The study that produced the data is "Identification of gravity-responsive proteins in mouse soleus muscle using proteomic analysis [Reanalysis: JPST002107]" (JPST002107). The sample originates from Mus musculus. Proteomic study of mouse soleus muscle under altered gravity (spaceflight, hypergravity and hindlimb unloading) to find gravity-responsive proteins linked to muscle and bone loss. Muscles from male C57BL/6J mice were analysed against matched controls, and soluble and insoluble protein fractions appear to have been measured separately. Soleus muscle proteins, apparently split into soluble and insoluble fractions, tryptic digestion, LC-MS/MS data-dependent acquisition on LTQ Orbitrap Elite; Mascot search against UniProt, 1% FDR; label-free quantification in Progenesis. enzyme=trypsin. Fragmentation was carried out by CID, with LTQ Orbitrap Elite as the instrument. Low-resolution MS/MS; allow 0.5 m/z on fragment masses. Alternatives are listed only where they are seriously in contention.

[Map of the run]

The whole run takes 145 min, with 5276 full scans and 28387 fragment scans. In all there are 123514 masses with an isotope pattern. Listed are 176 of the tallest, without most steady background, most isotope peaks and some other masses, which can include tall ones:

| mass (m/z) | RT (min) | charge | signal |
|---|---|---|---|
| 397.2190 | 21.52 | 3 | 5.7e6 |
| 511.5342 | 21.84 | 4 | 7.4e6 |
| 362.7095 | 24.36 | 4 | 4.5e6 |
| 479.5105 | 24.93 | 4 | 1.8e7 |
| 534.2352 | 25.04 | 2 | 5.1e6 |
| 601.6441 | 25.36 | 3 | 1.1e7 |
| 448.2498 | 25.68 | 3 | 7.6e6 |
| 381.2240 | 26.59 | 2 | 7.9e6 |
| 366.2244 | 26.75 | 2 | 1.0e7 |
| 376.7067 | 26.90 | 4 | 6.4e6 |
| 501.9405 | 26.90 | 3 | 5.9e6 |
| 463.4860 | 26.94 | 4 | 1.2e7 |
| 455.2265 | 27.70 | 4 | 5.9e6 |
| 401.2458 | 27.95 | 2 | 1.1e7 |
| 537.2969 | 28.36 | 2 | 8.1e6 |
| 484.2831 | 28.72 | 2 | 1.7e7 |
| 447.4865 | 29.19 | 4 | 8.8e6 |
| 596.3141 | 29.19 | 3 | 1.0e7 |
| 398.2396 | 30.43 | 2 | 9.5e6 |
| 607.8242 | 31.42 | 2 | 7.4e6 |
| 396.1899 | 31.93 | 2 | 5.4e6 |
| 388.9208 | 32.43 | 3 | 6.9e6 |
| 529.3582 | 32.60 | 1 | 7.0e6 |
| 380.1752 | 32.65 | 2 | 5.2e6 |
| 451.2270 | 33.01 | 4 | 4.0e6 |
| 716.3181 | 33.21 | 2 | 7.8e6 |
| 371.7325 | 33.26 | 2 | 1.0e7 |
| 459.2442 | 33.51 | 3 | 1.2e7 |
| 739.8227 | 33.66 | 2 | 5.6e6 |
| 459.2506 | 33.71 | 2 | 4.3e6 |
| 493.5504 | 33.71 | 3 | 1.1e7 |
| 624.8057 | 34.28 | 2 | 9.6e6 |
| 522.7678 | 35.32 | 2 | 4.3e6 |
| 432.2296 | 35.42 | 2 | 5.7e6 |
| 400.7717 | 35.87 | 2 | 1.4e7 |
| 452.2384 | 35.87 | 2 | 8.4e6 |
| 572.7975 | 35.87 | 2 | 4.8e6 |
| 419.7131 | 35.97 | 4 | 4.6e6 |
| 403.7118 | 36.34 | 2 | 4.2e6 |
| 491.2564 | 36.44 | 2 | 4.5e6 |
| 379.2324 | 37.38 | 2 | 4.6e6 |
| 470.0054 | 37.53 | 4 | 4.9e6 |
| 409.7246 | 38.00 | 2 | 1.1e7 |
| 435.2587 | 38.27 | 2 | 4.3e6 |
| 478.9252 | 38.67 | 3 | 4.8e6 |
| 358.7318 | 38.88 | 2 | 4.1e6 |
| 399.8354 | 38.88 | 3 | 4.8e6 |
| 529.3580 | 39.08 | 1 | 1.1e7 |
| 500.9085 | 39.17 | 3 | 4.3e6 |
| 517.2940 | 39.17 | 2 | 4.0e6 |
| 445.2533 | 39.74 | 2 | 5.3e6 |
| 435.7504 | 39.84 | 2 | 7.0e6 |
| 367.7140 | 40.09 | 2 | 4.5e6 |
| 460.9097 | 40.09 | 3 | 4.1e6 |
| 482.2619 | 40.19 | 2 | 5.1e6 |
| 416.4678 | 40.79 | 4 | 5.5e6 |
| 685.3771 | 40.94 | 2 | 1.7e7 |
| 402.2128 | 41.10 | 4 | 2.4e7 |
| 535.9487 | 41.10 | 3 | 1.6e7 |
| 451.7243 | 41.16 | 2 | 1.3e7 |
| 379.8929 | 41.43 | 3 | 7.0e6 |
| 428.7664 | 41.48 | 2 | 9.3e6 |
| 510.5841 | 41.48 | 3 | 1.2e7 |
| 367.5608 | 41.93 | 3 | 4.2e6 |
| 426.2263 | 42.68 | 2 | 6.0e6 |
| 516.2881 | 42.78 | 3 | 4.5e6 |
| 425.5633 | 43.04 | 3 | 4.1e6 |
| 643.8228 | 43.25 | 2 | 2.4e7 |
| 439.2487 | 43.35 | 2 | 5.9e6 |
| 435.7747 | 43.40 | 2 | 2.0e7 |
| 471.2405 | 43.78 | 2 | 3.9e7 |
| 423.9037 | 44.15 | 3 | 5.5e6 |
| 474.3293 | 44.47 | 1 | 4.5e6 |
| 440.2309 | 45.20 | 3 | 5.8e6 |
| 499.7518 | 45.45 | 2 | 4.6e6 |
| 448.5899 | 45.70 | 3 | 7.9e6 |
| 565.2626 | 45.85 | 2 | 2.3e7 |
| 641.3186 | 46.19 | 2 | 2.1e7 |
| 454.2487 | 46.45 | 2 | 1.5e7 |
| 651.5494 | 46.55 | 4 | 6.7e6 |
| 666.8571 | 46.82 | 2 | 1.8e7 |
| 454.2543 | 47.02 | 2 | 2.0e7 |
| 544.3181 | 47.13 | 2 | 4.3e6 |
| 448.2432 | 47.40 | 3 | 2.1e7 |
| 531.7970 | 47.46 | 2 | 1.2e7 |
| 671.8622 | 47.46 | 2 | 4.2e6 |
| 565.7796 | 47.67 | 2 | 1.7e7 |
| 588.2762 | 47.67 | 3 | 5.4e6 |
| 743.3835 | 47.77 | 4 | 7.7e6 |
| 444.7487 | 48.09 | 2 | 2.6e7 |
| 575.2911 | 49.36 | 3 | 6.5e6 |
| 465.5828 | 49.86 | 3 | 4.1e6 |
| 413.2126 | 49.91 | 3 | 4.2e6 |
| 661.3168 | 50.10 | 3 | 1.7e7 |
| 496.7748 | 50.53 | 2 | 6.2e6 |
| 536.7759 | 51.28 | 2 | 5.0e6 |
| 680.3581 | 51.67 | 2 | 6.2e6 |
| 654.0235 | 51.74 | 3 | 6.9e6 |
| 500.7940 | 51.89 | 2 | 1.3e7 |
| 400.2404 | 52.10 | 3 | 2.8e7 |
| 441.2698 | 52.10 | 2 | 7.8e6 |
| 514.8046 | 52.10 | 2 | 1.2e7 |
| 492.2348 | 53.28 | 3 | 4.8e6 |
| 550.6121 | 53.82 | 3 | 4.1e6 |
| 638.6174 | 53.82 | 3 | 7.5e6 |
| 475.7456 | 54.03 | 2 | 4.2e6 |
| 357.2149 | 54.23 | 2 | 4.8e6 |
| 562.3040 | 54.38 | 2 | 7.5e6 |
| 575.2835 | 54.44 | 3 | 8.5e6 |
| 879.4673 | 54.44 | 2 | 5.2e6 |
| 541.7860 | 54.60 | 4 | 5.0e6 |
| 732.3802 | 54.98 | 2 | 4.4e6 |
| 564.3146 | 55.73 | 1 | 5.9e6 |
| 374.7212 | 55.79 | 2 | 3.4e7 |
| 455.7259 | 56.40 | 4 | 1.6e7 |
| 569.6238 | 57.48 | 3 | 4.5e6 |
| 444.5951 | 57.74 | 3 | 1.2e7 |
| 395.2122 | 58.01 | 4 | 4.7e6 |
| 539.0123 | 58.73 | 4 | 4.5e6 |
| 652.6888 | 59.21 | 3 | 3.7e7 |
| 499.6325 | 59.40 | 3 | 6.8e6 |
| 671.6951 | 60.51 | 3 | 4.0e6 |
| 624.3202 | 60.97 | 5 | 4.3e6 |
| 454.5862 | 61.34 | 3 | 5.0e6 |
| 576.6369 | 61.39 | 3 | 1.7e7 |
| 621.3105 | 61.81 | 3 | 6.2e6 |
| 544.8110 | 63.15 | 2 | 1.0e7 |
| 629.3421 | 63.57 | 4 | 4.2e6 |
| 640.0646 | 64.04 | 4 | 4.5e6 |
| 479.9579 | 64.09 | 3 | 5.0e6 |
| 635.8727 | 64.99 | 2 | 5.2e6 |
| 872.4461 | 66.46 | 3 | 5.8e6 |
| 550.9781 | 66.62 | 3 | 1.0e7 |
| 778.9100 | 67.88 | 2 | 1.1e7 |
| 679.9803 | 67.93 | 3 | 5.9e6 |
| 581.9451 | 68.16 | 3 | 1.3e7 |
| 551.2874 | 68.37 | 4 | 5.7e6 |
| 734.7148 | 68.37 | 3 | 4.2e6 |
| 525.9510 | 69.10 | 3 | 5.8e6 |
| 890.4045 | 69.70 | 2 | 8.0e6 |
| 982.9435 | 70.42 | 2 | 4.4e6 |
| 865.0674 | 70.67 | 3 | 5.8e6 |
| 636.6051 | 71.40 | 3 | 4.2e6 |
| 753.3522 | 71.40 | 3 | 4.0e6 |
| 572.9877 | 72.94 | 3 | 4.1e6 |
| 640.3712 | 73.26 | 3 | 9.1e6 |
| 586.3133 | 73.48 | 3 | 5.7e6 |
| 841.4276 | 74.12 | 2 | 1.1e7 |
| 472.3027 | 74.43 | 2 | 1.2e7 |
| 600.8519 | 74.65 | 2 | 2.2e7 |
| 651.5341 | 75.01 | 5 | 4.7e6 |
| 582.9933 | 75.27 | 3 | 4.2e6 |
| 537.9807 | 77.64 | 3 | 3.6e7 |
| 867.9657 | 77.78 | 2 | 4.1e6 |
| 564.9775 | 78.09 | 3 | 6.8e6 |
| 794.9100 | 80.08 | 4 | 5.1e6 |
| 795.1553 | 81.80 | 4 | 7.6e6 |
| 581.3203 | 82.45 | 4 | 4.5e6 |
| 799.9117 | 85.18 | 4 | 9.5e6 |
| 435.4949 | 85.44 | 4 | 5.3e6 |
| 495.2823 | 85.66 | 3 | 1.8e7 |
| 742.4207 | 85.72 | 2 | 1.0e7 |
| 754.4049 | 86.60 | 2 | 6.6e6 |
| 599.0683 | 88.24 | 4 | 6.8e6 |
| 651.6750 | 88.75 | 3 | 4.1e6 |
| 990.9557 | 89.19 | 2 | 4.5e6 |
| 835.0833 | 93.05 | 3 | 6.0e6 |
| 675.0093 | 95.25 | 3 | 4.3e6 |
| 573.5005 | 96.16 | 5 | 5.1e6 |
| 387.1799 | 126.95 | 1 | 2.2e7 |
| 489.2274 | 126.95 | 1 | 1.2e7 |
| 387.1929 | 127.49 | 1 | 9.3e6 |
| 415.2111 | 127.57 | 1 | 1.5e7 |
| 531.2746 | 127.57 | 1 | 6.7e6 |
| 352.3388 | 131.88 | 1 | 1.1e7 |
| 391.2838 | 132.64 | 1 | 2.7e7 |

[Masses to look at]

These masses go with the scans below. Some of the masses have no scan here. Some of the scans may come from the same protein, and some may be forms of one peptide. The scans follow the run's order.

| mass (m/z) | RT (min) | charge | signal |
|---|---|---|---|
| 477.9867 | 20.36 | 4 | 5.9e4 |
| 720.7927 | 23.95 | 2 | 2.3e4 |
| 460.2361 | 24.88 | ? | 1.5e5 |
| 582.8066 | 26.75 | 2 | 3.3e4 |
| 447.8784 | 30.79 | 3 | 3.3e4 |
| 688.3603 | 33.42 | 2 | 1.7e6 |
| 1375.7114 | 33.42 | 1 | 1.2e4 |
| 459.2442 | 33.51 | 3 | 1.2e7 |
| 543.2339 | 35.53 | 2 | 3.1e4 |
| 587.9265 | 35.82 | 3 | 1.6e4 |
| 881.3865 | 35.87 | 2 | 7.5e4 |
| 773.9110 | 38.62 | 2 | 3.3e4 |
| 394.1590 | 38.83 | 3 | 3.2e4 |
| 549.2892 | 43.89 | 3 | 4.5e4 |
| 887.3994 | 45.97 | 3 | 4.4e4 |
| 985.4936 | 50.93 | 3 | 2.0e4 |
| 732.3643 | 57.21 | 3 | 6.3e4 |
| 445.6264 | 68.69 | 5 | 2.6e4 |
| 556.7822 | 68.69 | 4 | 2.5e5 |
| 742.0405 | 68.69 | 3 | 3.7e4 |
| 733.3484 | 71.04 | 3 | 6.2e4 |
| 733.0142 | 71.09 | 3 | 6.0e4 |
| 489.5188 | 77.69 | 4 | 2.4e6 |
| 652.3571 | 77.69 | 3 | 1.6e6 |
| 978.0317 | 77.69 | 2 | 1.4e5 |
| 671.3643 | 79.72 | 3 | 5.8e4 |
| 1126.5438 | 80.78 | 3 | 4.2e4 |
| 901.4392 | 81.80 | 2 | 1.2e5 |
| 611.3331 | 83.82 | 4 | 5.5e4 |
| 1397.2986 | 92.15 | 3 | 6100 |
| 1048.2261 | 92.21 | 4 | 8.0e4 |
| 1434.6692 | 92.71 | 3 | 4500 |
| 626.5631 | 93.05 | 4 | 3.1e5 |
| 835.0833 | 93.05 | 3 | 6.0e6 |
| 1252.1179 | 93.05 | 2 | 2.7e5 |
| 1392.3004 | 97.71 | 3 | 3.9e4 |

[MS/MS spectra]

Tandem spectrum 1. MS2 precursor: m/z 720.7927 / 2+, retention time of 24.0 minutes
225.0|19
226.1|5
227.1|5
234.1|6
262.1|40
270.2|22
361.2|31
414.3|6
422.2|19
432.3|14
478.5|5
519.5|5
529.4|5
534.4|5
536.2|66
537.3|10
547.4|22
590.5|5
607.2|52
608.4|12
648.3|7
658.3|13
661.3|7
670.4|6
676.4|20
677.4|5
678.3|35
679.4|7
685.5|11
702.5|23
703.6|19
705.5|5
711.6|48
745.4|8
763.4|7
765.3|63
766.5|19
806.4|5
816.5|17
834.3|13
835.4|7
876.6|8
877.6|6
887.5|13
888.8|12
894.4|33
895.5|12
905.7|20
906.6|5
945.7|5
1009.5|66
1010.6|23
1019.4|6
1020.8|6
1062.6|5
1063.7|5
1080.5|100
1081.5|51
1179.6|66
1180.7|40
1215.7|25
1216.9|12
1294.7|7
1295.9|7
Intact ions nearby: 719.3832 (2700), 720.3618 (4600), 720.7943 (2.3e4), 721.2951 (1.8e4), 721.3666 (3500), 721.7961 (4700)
Labelled peaks: a2 234.1, b2 or y2 262.1, b3 361.2, b4-H2O 414.3, y3 422.2, b4 432.3, b5-H2O 529.4, y4 536.2, y4 13C 537.3, b5 547.4, y5 607.2, y5 13C 608.4, a6 648.3, b6-H2O 658.3, y12++ 670.4, b6 676.4, b6 13C 677.4, y6 678.3, y6 13C 679.4, p-H2O++ 711.6, b7-H2O 745.4, b7 763.4, y7 765.3, y7 13C 766.5, a8 806.4, b8-H2O 816.5, b8 834.3, b8 13C 835.4, y8-H2O 876.6, b9-H2O 887.5, y8 894.4, y8 13C 895.5, b9 905.7, b9 13C 906.6, y9 1009.5, y9 13C 1010.6, b10 1019.4, y10-H2O 1062.6, y10 1080.5, y10 13C 1081.5, y11 1179.6, y11 13C 1180.7, b12 1294.7, b12 13C 1295.9
ID: TC[Carbamidomethyl]VADESAANC[Carbamidomethyl]DK
Match probability: 99%

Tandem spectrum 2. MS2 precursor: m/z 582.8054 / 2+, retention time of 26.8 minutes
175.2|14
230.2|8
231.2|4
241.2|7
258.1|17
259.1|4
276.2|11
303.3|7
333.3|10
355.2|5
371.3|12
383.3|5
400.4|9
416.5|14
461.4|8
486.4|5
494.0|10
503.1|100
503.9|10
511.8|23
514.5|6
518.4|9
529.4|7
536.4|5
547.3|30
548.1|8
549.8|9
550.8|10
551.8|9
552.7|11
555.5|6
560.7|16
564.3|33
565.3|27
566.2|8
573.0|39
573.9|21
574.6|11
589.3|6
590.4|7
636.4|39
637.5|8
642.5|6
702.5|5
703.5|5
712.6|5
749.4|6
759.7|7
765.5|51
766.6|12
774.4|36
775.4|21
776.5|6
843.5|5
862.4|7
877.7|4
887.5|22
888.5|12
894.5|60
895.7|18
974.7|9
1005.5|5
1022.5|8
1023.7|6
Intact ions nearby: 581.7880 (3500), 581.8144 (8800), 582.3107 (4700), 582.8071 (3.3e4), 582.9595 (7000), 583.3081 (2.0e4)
Labelled peaks: none
ID: no confident match

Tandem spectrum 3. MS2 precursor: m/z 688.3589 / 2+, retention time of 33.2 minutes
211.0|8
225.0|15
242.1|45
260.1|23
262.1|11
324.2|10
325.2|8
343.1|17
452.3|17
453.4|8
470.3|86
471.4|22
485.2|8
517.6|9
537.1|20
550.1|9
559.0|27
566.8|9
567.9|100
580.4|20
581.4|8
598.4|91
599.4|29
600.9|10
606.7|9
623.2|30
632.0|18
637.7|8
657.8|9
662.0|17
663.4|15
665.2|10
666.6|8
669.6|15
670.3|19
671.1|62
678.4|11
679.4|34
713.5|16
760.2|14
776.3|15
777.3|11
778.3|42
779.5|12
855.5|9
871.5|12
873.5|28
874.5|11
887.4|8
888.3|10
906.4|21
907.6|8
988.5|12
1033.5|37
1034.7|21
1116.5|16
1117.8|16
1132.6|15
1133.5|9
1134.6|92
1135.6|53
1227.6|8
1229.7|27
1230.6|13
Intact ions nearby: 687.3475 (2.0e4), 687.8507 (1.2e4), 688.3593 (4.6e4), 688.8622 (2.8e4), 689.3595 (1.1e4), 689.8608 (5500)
Labelled peaks: b2 242.1, y2 260.1, b3 343.1, y4-H2O 452.3, y4 470.3, y4 13C 471.4, b4-H2O 485.2, b9++ or y9-H2O++ 559.0, y9++ 567.9, y5 598.4, y5 13C 599.4, y10++ 632.0, p-H2O++ 679.4, y6 713.5, b6-H2O 760.2, b6 778.3, y7-H2O 855.5, y7 873.5, y7 13C 874.5, b7-H2O 888.3, b7 906.4, y8 1033.5, y8 13C 1034.7, b9 1116.5, y9 1134.6, y9 13C 1135.6, b10 1229.7, b10 13C 1230.6
ID: LQTC[Carbamidomethyl]C[Carbamidomethyl]DKPLLK
Match probability: 99%

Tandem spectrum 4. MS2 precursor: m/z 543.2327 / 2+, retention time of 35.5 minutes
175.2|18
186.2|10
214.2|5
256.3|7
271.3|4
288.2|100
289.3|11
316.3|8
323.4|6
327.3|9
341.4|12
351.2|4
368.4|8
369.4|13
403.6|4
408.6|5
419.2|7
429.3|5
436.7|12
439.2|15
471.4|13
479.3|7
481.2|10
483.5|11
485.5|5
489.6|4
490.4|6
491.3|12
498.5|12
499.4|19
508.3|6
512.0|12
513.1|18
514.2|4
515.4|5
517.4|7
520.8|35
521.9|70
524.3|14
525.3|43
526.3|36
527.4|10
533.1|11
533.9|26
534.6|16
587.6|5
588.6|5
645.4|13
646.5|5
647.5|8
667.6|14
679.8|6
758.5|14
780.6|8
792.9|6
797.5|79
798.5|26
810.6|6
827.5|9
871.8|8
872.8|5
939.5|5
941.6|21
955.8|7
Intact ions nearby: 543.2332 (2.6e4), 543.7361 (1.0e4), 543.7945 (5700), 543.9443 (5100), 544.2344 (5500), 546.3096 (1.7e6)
Labelled peaks: b3 419.2, y3 439.2, y7++ 471.4, b4-NH3 517.4, b5 647.5, y5 667.6, y6 827.5, b7 939.5, y7 941.6
ID: [Carbamyl]-TNC[Carbamidomethyl]DLYEK
Match probability: 40%

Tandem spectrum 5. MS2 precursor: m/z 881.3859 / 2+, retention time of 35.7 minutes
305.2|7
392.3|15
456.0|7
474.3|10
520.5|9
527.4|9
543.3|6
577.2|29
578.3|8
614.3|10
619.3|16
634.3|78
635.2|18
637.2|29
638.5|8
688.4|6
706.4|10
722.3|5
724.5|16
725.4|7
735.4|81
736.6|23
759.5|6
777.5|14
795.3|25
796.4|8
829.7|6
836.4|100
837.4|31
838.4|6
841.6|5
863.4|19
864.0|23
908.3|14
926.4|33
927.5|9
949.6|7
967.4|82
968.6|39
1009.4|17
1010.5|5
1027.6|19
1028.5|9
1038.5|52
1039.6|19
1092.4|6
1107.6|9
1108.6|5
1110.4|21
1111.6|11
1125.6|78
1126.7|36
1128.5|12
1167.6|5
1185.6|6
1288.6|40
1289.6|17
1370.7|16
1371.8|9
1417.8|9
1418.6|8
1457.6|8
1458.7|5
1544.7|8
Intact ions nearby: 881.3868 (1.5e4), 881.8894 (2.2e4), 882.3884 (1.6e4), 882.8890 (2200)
Labelled peaks: y3 305.2, y4 392.3, b5-H2O 456.0, b5 474.3, y6 577.2, y6 13C 578.3, b6-H2O 619.3, y7 634.3, y7 13C 635.2, b6 637.2, b7-H2O 706.4, b7 724.5, b7 13C 725.4, y8 735.4, y8 13C 736.6, b8 795.3, b8 13C 796.4, y9 836.4, y9 13C 837.4, b9-H2O 908.3, b9 926.4, b9 13C 927.5, y10 967.4, y10 13C 968.6, b10-H2O 1009.4, b10-H2O 13C 1010.5, y11 1038.5, y11 13C 1039.6, y12-H2O 1107.6, y12-H2O 13C 1108.6, b11-H2O 1110.4, b11-H2O 13C 1111.6, y12 1125.6, y12 13C 1126.7, b11 1128.5, b12 1185.6, y13 1288.6, y13 13C 1289.6, b14 1370.7, b14 13C 1371.8, y14 1417.8, y14 13C 1418.6, b15 1457.6, b15 13C 1458.7, b16 1544.7
ID: ADSAEYSAMTTGGQSSAK
Match probability: 99%

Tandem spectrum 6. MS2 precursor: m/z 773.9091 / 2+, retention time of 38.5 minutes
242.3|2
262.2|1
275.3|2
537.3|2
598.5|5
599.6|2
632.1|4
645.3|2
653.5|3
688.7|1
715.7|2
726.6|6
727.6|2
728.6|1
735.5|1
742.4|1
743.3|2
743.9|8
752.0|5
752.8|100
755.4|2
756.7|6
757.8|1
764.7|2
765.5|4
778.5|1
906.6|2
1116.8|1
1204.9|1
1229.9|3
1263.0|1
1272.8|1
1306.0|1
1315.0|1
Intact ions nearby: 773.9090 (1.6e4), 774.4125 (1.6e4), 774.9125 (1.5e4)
Labelled peaks: y2 275.3, y5 598.5, y5 13C 599.6, y10++ 653.5
ID: LQTC[Carbamidomethyl]C[Carbamidomethyl]DK[Carbamyl]PLLKK
Match probability: 15%
Competing matches: [Carbamyl]-LQTC[Carbamidomethyl]C[Carbamidomethyl]DKPLLKK - 10%; LQTC[Carbamidomethyl]C[Carbamidomethyl]DKPLLK[Carbamyl]K - 5%
Same sequence; the site is what is uncertain.

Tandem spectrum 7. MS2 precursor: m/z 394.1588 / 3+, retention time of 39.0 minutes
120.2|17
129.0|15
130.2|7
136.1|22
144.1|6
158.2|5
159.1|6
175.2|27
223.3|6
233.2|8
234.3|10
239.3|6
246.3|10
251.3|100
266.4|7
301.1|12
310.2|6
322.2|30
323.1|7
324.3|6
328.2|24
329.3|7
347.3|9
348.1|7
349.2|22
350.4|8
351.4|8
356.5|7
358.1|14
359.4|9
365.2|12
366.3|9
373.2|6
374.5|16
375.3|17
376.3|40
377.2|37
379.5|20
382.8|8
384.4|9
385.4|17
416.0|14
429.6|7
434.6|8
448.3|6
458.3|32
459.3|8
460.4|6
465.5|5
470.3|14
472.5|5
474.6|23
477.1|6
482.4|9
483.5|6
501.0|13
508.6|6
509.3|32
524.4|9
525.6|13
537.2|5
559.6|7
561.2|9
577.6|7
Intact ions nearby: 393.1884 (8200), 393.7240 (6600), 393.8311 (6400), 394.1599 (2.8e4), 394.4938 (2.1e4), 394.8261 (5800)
Labelled peaks: none
ID: none found

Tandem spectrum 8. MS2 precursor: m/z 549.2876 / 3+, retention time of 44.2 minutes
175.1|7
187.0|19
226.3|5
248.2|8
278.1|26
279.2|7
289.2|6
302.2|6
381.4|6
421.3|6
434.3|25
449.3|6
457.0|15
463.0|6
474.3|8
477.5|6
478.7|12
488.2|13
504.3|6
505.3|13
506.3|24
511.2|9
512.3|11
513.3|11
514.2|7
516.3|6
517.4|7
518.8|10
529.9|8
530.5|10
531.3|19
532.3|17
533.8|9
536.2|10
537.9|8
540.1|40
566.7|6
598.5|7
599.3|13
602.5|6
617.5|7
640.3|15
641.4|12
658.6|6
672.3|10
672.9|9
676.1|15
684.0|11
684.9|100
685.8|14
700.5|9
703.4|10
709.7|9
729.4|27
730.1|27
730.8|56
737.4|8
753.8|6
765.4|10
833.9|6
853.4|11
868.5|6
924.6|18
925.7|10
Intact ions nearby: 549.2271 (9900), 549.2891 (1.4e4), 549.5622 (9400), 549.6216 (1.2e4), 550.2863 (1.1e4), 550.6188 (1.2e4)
Labelled peaks: none
ID: unassigned

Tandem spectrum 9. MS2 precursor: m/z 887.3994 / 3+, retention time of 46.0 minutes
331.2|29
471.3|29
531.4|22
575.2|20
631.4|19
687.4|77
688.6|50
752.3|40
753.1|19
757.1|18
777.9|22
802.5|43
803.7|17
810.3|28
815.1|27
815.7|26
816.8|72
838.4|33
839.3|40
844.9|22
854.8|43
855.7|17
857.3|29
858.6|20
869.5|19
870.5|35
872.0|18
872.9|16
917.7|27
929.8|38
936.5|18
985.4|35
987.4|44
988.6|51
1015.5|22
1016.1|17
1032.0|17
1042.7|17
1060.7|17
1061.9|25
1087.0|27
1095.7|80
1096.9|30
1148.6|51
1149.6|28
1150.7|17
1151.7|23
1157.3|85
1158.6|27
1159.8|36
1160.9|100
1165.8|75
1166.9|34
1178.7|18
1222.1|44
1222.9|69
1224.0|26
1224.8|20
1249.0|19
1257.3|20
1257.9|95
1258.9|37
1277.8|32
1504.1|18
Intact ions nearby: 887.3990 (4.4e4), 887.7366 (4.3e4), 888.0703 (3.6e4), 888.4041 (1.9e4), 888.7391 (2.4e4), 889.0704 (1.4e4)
Labelled peaks: y3 331.2, b4 471.3, y5 531.4, b5 631.4, y6 687.4, y13++ 752.3, b12++ 757.1, y7 802.5, y7 13C 803.7, y14++ 810.3, y20+++ 816.8, y15++ 838.4, y21+++ 854.8, y8 917.7, b15++ 929.8, b7 985.4, b16++ 987.4, y9 988.6, y17++ 1015.5, b8 1042.7, y18++ 1095.7, y10 1148.6, y10 13C 1149.6, y19++ 1159.8, b19++ 1165.8, b20++ 1222.1, b21++ 1257.9, y11 1277.8
ID: VNKEC[Carbamidomethyl]C[Carbamidomethyl]H[Carbamidomethyl]GDLLEC[Carbamidomethyl]ADDRAELAK
Match probability: 85%

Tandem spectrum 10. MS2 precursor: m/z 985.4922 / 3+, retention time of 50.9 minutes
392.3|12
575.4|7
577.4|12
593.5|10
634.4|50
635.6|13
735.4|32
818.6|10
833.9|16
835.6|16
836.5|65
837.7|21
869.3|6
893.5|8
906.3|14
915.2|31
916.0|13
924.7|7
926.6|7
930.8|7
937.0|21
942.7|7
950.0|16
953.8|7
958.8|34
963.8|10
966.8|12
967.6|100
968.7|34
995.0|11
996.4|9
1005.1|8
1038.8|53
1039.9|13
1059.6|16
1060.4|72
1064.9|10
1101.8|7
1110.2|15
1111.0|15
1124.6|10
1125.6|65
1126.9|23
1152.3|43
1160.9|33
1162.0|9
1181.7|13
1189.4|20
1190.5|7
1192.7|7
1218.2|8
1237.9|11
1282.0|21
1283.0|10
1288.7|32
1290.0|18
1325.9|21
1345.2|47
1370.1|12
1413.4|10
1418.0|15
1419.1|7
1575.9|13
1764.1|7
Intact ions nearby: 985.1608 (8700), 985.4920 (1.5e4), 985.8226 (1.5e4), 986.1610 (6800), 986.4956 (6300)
Labelled peaks: none
ID: none found

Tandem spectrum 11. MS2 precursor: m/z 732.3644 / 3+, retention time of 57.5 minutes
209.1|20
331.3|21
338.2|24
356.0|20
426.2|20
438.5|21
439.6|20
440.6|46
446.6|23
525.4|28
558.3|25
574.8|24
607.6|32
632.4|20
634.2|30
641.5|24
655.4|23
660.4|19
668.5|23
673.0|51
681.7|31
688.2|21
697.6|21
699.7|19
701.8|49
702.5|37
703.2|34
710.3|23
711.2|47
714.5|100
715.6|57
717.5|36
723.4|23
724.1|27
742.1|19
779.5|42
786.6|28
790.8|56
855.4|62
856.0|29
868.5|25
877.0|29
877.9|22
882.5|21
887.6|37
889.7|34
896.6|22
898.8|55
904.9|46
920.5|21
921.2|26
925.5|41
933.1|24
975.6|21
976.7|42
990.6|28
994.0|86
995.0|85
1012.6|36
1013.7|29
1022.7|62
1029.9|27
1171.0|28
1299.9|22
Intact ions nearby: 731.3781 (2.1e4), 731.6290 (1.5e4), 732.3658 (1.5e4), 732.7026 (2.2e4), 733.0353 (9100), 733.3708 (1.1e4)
Labelled peaks: b2 209.1, y3 331.3, b3-H2O 338.2, y4 525.4, y12-H2O++ 641.5, b14-H2O++ 655.4, y13++ 699.7, b7 710.3, y7 868.5, y17++ 877.0, b9 896.6, y18++ 920.5, y8 925.5, b18++ 933.1, b19++ 976.7, y19++ 994.0, y9 1012.6, y9 13C 1013.7, y20++ 1029.9
ID: HAFSPVASVESASGETLH[Carbamidomethyl]SPK
Match probability: 80%
Competing matches: HAFSPVASVESASGE[Carbamidomethyl]TLHSPK - 10%
Same sequence; the site is what is uncertain.

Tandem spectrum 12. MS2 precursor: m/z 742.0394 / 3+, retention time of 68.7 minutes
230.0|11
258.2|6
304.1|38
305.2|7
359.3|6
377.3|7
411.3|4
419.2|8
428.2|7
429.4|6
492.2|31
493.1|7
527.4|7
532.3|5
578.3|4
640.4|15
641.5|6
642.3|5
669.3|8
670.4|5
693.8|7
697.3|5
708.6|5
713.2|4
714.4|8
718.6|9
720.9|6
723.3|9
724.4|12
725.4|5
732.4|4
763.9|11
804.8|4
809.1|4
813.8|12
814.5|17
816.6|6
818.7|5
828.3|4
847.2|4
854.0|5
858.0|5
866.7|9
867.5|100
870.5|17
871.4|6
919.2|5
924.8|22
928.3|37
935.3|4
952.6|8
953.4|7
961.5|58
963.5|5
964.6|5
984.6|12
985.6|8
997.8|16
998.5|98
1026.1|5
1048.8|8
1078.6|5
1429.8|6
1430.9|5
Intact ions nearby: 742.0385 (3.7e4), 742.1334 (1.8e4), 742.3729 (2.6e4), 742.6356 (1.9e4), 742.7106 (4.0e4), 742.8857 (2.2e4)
Labelled peaks: b2 230.0, y2 304.1, b3 377.3, y3 419.2, b4 492.2, b4 13C 493.1, y4 532.3, y5 669.3, y11++ 718.6, y14++ 866.7, y15++ 924.8, y7 963.5, y16++ 998.5
ID: TKFDPSLTQKDFFHLDER
Match probability: 99%

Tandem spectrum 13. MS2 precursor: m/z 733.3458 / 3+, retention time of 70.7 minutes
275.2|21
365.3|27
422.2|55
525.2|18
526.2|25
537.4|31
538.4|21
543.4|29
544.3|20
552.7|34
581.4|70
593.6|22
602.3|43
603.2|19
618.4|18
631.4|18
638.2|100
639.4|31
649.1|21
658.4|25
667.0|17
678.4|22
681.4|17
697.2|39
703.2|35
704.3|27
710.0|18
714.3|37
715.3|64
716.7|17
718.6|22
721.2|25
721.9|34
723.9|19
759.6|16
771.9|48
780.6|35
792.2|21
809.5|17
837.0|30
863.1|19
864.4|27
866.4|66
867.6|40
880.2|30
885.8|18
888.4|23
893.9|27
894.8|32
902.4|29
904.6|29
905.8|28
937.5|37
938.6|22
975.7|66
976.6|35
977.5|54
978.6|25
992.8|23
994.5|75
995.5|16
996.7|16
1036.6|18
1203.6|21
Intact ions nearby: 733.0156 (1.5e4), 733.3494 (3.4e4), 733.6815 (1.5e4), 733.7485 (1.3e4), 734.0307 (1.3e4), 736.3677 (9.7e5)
Labelled peaks: b4 526.2, b9++ 552.7, b10++ 602.3, b12-H2O++ 721.9, b13++ 780.6, b6 792.2, y14++ 837.0, b7 863.1, b15++ 888.4, y15++ 894.8, b10 1203.6
ID: C[Carbamidomethyl]SYDEHAKLVQEVTDFAK[Carboxymethyl]
Match probability: 35%
Competing matches: C[Carbamidomethyl]SYDEHAK[Carboxymethyl]LVQEVTDFAK - 15%
Same sequence; the site is what is uncertain.

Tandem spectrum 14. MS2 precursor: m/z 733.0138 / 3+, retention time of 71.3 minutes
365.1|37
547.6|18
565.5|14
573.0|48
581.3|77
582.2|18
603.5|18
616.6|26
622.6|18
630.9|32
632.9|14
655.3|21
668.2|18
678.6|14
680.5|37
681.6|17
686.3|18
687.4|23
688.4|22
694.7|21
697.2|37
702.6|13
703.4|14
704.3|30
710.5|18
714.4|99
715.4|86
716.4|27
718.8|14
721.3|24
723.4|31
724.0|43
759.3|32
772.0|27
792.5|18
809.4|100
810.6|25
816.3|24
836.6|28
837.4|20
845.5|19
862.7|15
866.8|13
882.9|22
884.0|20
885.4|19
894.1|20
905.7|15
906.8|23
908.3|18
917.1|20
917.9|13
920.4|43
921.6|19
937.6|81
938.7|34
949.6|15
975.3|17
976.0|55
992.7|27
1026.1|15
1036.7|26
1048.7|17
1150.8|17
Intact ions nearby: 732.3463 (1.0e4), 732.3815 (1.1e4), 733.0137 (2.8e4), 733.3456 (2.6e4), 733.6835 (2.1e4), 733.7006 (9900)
Labelled peaks: none
ID: none found

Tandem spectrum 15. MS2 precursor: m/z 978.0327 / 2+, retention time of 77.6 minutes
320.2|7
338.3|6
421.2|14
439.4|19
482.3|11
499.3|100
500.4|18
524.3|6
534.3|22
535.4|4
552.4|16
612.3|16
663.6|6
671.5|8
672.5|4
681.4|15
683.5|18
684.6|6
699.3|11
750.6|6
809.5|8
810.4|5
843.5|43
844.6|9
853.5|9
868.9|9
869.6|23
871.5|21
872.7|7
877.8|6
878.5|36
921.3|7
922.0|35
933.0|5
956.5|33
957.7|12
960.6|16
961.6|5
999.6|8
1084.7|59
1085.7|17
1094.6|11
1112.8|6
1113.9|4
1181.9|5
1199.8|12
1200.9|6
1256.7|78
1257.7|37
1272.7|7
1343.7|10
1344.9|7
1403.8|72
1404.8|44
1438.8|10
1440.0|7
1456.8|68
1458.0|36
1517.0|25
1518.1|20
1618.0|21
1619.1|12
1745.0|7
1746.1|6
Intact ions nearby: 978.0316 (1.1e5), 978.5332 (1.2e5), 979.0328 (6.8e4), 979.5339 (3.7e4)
Labelled peaks: b3-H2O 320.2, b3 338.3, b4-H2O 421.2, b4 439.4, y4-NH3 482.3, y4 499.3, y4 13C 500.4, a5 524.3, b5-H2O 534.3, b5-H2O 13C 535.4, b5 552.4, y5 612.3, a6 671.5, b6-H2O 681.4, y6 683.5, y6 13C 684.6, b6 699.3, y14++ 809.5, y7 843.5, y7 13C 844.6, b8-H2O 853.5, b8 871.5, b8 13C 872.7, y8 956.5, y8 13C 957.7, b9 999.6, y9 1084.7, y9 13C 1085.7, b10-H2O 1094.6, b10 1112.8, b10 13C 1113.9, y10 1199.8, y10 13C 1200.9, y11 1256.7, y11 13C 1257.7, b11 1272.7, b12 1343.7, b12 13C 1344.9, y12 1403.8, y12 13C 1404.8, b13-H2O 1438.8, b13 1456.8, y13 1517.0, y13 13C 1518.1, y14 1618.0, y14 13C 1619.1
ID: SLHTLFGDKLC[Carbamidomethyl]AIPNLR
Match probability: 99%

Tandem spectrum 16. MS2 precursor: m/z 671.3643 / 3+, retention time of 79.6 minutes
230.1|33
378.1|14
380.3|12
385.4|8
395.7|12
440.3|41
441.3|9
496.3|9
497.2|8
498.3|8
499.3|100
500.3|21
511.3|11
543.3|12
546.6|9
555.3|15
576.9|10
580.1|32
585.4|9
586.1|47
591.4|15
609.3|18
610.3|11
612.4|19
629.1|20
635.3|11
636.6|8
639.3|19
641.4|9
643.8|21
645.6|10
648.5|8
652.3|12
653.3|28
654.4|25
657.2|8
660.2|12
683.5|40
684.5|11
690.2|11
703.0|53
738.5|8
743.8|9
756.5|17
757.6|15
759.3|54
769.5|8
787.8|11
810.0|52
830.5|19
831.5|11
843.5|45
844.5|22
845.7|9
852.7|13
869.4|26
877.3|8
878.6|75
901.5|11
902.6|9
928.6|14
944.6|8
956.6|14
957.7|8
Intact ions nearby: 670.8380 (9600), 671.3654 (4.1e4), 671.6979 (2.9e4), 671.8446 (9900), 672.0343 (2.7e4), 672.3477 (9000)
Labelled peaks: a2 230.1, b4 496.3, y4 499.3, y4 13C 500.3, b10++ 585.4, b5-H2O or y10-H2O++ 591.4, b5 609.3, y5 612.4, y11++ 629.1, y6 683.5, y6 13C 684.5, b6-H2O 738.5, b6 756.5, y13++ 759.3, y7 843.5, y7 13C 844.5, b8 928.6, y8 956.6, y8 13C 957.7
ID: [Carbamidomethyl]-SLHTLFGDKLC[Carbamidomethyl]AIPNLR
Match probability: 35%
Competing matches: SLH[Carbamidomethyl]TLFGDKLC[Carbamidomethyl]AIPNLR - 30%
Same sequence; the site is what is uncertain.

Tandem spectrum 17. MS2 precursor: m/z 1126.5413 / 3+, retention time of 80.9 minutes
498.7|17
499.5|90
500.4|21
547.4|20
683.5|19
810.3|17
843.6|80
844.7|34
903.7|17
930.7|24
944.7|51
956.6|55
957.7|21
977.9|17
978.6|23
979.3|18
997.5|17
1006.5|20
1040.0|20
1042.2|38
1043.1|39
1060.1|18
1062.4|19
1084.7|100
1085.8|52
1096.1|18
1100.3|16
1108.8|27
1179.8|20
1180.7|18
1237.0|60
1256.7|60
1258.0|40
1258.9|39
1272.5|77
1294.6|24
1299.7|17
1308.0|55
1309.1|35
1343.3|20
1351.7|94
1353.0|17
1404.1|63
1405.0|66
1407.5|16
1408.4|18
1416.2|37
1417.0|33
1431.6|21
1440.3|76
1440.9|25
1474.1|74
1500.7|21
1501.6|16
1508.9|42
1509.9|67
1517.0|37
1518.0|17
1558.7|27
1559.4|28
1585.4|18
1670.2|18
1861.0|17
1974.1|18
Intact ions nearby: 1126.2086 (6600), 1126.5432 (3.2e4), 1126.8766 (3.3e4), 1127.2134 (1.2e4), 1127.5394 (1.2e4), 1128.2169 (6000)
Against scan 15, the neutral mass is about 1422.55 Da heavier. Shared peaks include that scan's y4, y6, y7, y8, y9, y11, y12 and y13.
Labelled peaks: y4 499.5, y4 13C 500.4, b5 547.4, y6 683.5, y7 843.6, y7 13C 844.7, y25+++ 944.7, y8 956.6, y8 13C 957.7, b18-H2O++ 979.3, y28+++ 1040.0, y18++ 1042.2, y9 1084.7, y9 13C 1085.8, y20++ 1179.8, y21++ 1237.0, y11 1256.7, y22++ 1272.5, y23++ 1308.0, y24++ 1351.7, y12 1404.1, y12 13C 1405.0, y25-H2O++ 1407.5, y25++ 1416.2, b26-H2O++ 1431.6, b26++ 1440.3, y26++ 1474.1, y13 1517.0, y13 13C 1518.0, y28++ 1558.7
ID: TC[Carbamidomethyl]VADESAAN[Deamidated]C[Carbamidomethyl]DKSLHTLFGDKLC[Carbamidomethyl]AIPNLR
Match probability: 55%

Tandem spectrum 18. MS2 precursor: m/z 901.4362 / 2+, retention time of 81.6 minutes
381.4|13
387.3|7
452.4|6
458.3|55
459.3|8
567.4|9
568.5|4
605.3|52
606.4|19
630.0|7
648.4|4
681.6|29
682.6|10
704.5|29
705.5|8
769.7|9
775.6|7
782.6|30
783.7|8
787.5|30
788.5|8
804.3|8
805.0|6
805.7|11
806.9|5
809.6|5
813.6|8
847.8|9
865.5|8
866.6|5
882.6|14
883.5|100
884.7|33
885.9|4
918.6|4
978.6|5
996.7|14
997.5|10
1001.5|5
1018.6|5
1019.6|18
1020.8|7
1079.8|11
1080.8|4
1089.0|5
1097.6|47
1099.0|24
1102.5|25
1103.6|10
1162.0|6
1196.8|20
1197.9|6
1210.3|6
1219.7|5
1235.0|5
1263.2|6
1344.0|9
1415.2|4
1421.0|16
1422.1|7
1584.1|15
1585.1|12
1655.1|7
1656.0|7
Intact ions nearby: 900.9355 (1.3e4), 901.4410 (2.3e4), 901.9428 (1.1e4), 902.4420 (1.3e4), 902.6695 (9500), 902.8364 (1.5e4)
Labelled peaks: y3 381.4, y4 452.4, y5 567.4, y5 13C 568.5, y6 681.6, y6 13C 682.6, y7 782.6, y7 13C 783.7, y8-H2O 865.5, y8 883.5, y8 13C 884.7, y9-H2O 978.6, y9 996.7, y9 13C 997.5, y10-H2O 1079.8, y10-H2O 13C 1080.8, y10 1097.6, y11 1196.8, y11 13C 1197.9, y12 1344.0
ID: [Carbamyl]-TDQAFVTLTTNDAYAK
Match probability: 80%

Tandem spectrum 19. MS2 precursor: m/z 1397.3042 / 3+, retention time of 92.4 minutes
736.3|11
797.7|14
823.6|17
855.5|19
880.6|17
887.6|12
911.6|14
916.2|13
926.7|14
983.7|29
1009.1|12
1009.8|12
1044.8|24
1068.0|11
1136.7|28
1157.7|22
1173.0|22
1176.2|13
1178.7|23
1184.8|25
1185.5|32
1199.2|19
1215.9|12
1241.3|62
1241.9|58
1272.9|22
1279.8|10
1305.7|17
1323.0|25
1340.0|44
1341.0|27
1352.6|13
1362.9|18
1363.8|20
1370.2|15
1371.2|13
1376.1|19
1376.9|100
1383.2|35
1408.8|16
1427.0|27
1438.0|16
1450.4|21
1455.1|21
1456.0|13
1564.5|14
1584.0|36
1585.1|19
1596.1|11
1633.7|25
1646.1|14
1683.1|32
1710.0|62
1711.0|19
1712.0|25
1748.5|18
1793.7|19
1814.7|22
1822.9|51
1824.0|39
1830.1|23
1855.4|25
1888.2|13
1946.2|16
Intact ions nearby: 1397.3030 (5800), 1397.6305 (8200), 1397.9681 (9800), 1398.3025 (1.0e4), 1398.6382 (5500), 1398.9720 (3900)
Labelled peaks: b7 797.7, y7 823.6, b15++ 855.5, b8 926.7, y8 983.7, b10 1178.7, y21++ 1184.8, y22++ 1241.3, b11 1279.8, y11 1340.0, y11 13C 1341.0, b12-H2O 1408.8, y12-NH3 1438.0, y12 1455.1, y12 13C 1456.0, y28++ 1564.5, y13 1584.0, y13 13C 1585.1, y14 1683.1, b15 1710.0, b15 13C 1711.0, b31++ 1748.5, b16 1822.9, b16 13C 1824.0, y15 1830.1
ID: AHC[Carbamidomethyl]LSEVEHDTM[Oxidation]PADLPAIAADFVEDQEVC[Carbamidomethyl]KNYAEAK
Match probability: 90%

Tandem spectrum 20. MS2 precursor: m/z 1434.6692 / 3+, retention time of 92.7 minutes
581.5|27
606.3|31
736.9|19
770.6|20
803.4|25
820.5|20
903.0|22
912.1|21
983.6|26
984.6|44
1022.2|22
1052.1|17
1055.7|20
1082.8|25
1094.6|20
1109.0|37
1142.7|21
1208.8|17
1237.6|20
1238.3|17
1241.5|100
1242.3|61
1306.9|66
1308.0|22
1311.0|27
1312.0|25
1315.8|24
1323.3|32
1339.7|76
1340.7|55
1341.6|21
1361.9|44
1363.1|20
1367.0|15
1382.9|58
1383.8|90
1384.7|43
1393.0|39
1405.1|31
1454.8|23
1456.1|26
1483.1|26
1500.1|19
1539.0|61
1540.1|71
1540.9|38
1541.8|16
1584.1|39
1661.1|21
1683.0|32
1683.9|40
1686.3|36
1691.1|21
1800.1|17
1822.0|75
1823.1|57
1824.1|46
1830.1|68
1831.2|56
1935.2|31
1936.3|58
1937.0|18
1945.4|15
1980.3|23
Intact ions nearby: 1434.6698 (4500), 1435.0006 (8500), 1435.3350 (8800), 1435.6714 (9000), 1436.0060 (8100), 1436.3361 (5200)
Relative to scan 19, this peptide measures about 112.10 Da heavier. The peaks in common include scan 19's y8, y11, y12, y13, y14, y15 and y22++. Moved by the same mass: scan 19's b15 to 1822.0 (b16 here), b16 to 1935.2 (b17 here).
Labelled peaks: y5 581.5, y8 983.6, b19++ 1052.1, y9 1082.8, b20++ 1109.0, b23++ 1237.6, y22++ 1241.5, b11 1306.9, b11 13C 1308.0, b24++ 1311.0, y11 1339.7, y11 13C 1340.7, y25++ 1382.9, y12 1454.8, b13 1539.0, b13 13C 1540.1, y13 1584.1, y14 1683.0, y14 13C 1683.9, b16 1822.0, b16 13C 1823.1, y15 1830.1, y15 13C 1831.2, b17 1935.2
ID: KAHC[Carbamidomethyl]LSEVEHDTMPADLPAIAADFVEDQEVC[Carbamidomethyl]KNYAEAK
Match probability: 90%

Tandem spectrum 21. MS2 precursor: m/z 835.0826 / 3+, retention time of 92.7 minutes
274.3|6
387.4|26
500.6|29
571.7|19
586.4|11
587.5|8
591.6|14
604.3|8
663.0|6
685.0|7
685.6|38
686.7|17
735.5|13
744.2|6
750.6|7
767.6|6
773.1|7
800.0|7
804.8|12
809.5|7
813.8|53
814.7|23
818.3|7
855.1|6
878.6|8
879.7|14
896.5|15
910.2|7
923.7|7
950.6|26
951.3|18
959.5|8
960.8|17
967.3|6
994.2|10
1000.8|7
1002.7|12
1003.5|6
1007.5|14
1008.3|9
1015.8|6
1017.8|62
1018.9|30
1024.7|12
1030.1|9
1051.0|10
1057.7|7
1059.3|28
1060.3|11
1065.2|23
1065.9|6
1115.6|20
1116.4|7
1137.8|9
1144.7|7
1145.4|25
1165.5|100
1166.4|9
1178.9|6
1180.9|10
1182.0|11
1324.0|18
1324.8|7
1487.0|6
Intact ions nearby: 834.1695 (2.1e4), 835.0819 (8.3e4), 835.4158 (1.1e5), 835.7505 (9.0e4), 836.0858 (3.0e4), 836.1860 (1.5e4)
Labelled peaks: y2 274.3, y3 387.4, y4 500.6, y5 571.7, b5-H2O 586.4, b5 604.3, y6 685.6, y6 13C 686.7, b12++ 744.2, b6-NH3 750.6, b6 767.6, y14++ 804.8, y7 813.8, y7 13C 814.7, b7-H2O 878.6, b7 896.5, b15++ 910.2, y16++ 950.6, y8 960.8, b16++ 967.3, y9-NH3 1000.8, b17++ 1002.7, y17++ 1007.5, y9 1017.8, y9 13C 1018.9, b8 1024.7, b18++ 1059.3, b19++ 1115.6, b9 1137.8, y19++ 1144.7, b20++ 1165.5, y10 1180.9, b12 1487.0
ID: TNC[Carbamidomethyl]DLYEKLGEYGFQNAILVR
Match probability: 99%

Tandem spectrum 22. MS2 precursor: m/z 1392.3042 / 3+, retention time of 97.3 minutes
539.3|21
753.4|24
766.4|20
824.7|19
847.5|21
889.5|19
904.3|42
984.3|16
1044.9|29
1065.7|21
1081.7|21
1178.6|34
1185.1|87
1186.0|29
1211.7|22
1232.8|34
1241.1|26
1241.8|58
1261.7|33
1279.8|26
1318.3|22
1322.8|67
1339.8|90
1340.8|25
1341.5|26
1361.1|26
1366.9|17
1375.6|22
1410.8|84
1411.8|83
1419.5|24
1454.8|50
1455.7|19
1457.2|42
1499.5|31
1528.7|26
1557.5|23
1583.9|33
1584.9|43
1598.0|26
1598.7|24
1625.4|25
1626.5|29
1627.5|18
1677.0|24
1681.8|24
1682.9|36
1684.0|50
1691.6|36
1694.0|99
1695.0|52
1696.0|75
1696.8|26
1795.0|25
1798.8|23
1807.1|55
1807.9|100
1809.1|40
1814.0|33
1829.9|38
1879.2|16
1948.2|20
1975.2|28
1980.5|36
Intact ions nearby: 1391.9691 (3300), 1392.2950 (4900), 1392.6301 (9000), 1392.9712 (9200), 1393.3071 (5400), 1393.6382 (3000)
Labelled peaks: y7 824.7, b15++ 847.5, b16++ 904.3, y18++ or b19++ 1044.9, y9-H2O 1065.7, b10 1178.6, y21++ 1185.1, y22++ 1241.8, b11-H2O 1261.7, b11 1279.8, b25++ 1361.1, b12 1410.8, b12 13C 1411.8, y27++ 1499.5, y13 1584.9, y29++ 1625.4, y14 1684.0, b15 1694.0, b15 13C 1695.0, y32-H2O++ 1795.0, b16 1807.1, b18 or y35-H2O++ 1975.2
ID: AHC[Carbamidomethyl]LSEVEHDTMPADLPAIAADFVEDQEVC[Carbamidomethyl]KN[Deamidated]YAEAK
Match probability: 30%
Competing matches: AHC[Carbamidomethyl]LSEVEHDTMPADLPAIAADFVEDQEVC[Carbamidomethyl]KNYAEAK as its M+1 isotope - 10%; AHC[Carbamidomethyl]LSEVEHDTMPADLPAIAADFVEDQ[Deamidated]EVC[Carbamidomethyl]KNYAEAK - 10%

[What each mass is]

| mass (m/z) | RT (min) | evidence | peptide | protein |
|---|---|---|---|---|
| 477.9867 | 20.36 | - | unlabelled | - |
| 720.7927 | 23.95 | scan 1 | TC[Carbamidomethyl]VADESAANC[Carbamidomethyl]DK | Alb |
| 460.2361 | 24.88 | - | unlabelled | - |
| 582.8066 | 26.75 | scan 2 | unlabelled | - |
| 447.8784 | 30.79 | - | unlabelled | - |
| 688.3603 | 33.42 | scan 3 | LQTC[Carbamidomethyl]C[Carbamidomethyl]DKPLLK | Alb |
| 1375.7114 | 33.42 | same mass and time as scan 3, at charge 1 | LQTC[Carbamidomethyl]C[Carbamidomethyl]DKPLLK | Alb |
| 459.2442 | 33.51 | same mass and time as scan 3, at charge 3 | LQTC[Carbamidomethyl]C[Carbamidomethyl]DKPLLK | Alb |
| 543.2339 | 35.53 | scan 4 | [Carbamyl]-TNC[Carbamidomethyl]DLYEK (only a guess) | Alb, if the peptide is right |
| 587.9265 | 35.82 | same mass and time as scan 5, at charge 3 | ADSAEYSAMTTGGQSSAK | Mybpc1 |
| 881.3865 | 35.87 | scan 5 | ADSAEYSAMTTGGQSSAK | Mybpc1 |
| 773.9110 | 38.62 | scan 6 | LQTC[Carbamidomethyl]C[Carbamidomethyl]DK[Carbamyl]PLLKK (only a guess) | Alb, if the peptide is right |
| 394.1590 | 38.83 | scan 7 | unlabelled | - |
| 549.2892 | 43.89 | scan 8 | unlabelled | - |
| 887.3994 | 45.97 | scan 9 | VNKEC[Carbamidomethyl]C[Carbamidomethyl]H[Carbamidomethyl]GDLLEC[Carbamidomethyl]ADDRAELAK | Alb |
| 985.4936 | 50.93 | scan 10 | unlabelled | - |
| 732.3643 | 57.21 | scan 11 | HAFSPVASVESASGETLH[Carbamidomethyl]SPK (site uncertain) | Ahsg |
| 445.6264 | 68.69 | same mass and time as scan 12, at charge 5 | TKFDPSLTQKDFFHLDER | Serpinf2 |
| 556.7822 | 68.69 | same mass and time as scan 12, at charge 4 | TKFDPSLTQKDFFHLDER | Serpinf2 |
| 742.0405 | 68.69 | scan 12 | TKFDPSLTQKDFFHLDER | Serpinf2 |
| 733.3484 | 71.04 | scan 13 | C[Carbamidomethyl]SYDEHAKLVQEVTDFAK[Carboxymethyl] (only a guess) | Alb, if the peptide is right |
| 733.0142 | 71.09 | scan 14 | unlabelled | - |
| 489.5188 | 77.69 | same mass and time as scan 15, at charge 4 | SLHTLFGDKLC[Carbamidomethyl]AIPNLR | Alb |
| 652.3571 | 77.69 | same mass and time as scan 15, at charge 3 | SLHTLFGDKLC[Carbamidomethyl]AIPNLR | Alb |
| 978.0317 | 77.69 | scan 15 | SLHTLFGDKLC[Carbamidomethyl]AIPNLR | Alb |
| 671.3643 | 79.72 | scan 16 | [Carbamidomethyl]-SLHTLFGDKLC[Carbamidomethyl]AIPNLR (only a guess) | Alb, if the peptide is right |
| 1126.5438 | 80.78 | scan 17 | TC[Carbamidomethyl]VADESAAN[Deamidated]C[Carbamidomethyl]DKSLHTLFGDKLC[Carbamidomethyl]AIPNLR (uncertain) | Alb, if the peptide is right |
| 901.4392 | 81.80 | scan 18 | [Carbamyl]-TDQAFVTLTTNDAYAK (uncertain) | Gyg1, if the peptide is right |
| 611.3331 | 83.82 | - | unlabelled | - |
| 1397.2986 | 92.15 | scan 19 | AHC[Carbamidomethyl]LSEVEHDTM[Oxidation]PADLPAIAADFVEDQEVC[Carbamidomethyl]KNYAEAK | Alb |
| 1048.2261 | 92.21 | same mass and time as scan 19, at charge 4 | AHC[Carbamidomethyl]LSEVEHDTM[Oxidation]PADLPAIAADFVEDQEVC[Carbamidomethyl]KNYAEAK | Alb |
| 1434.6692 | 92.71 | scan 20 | KAHC[Carbamidomethyl]LSEVEHDTMPADLPAIAADFVEDQEVC[Carbamidomethyl]KNYAEAK | Alb |
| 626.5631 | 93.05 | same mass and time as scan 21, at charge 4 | TNC[Carbamidomethyl]DLYEKLGEYGFQNAILVR | Alb |
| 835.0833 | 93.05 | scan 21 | TNC[Carbamidomethyl]DLYEKLGEYGFQNAILVR | Alb |
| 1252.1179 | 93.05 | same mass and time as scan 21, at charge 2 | TNC[Carbamidomethyl]DLYEKLGEYGFQNAILVR | Alb |
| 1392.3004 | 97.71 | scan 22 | AHC[Carbamidomethyl]LSEVEHDTMPADLPAIAADFVEDQEVC[Carbamidomethyl]KN[Deamidated]YAEAK (only a guess) | Alb, if the peptide is right |

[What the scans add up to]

- Scans 1, 3, 9, 15, 19, 20 and 21: 7 peptides of Albumin (Alb, P07724). These scans cover residues 76-105, 265-286, 299-347 and 414-434 of its 608 residues. Scans 4, 6, 13, 16, 17 and 22 may belong here too.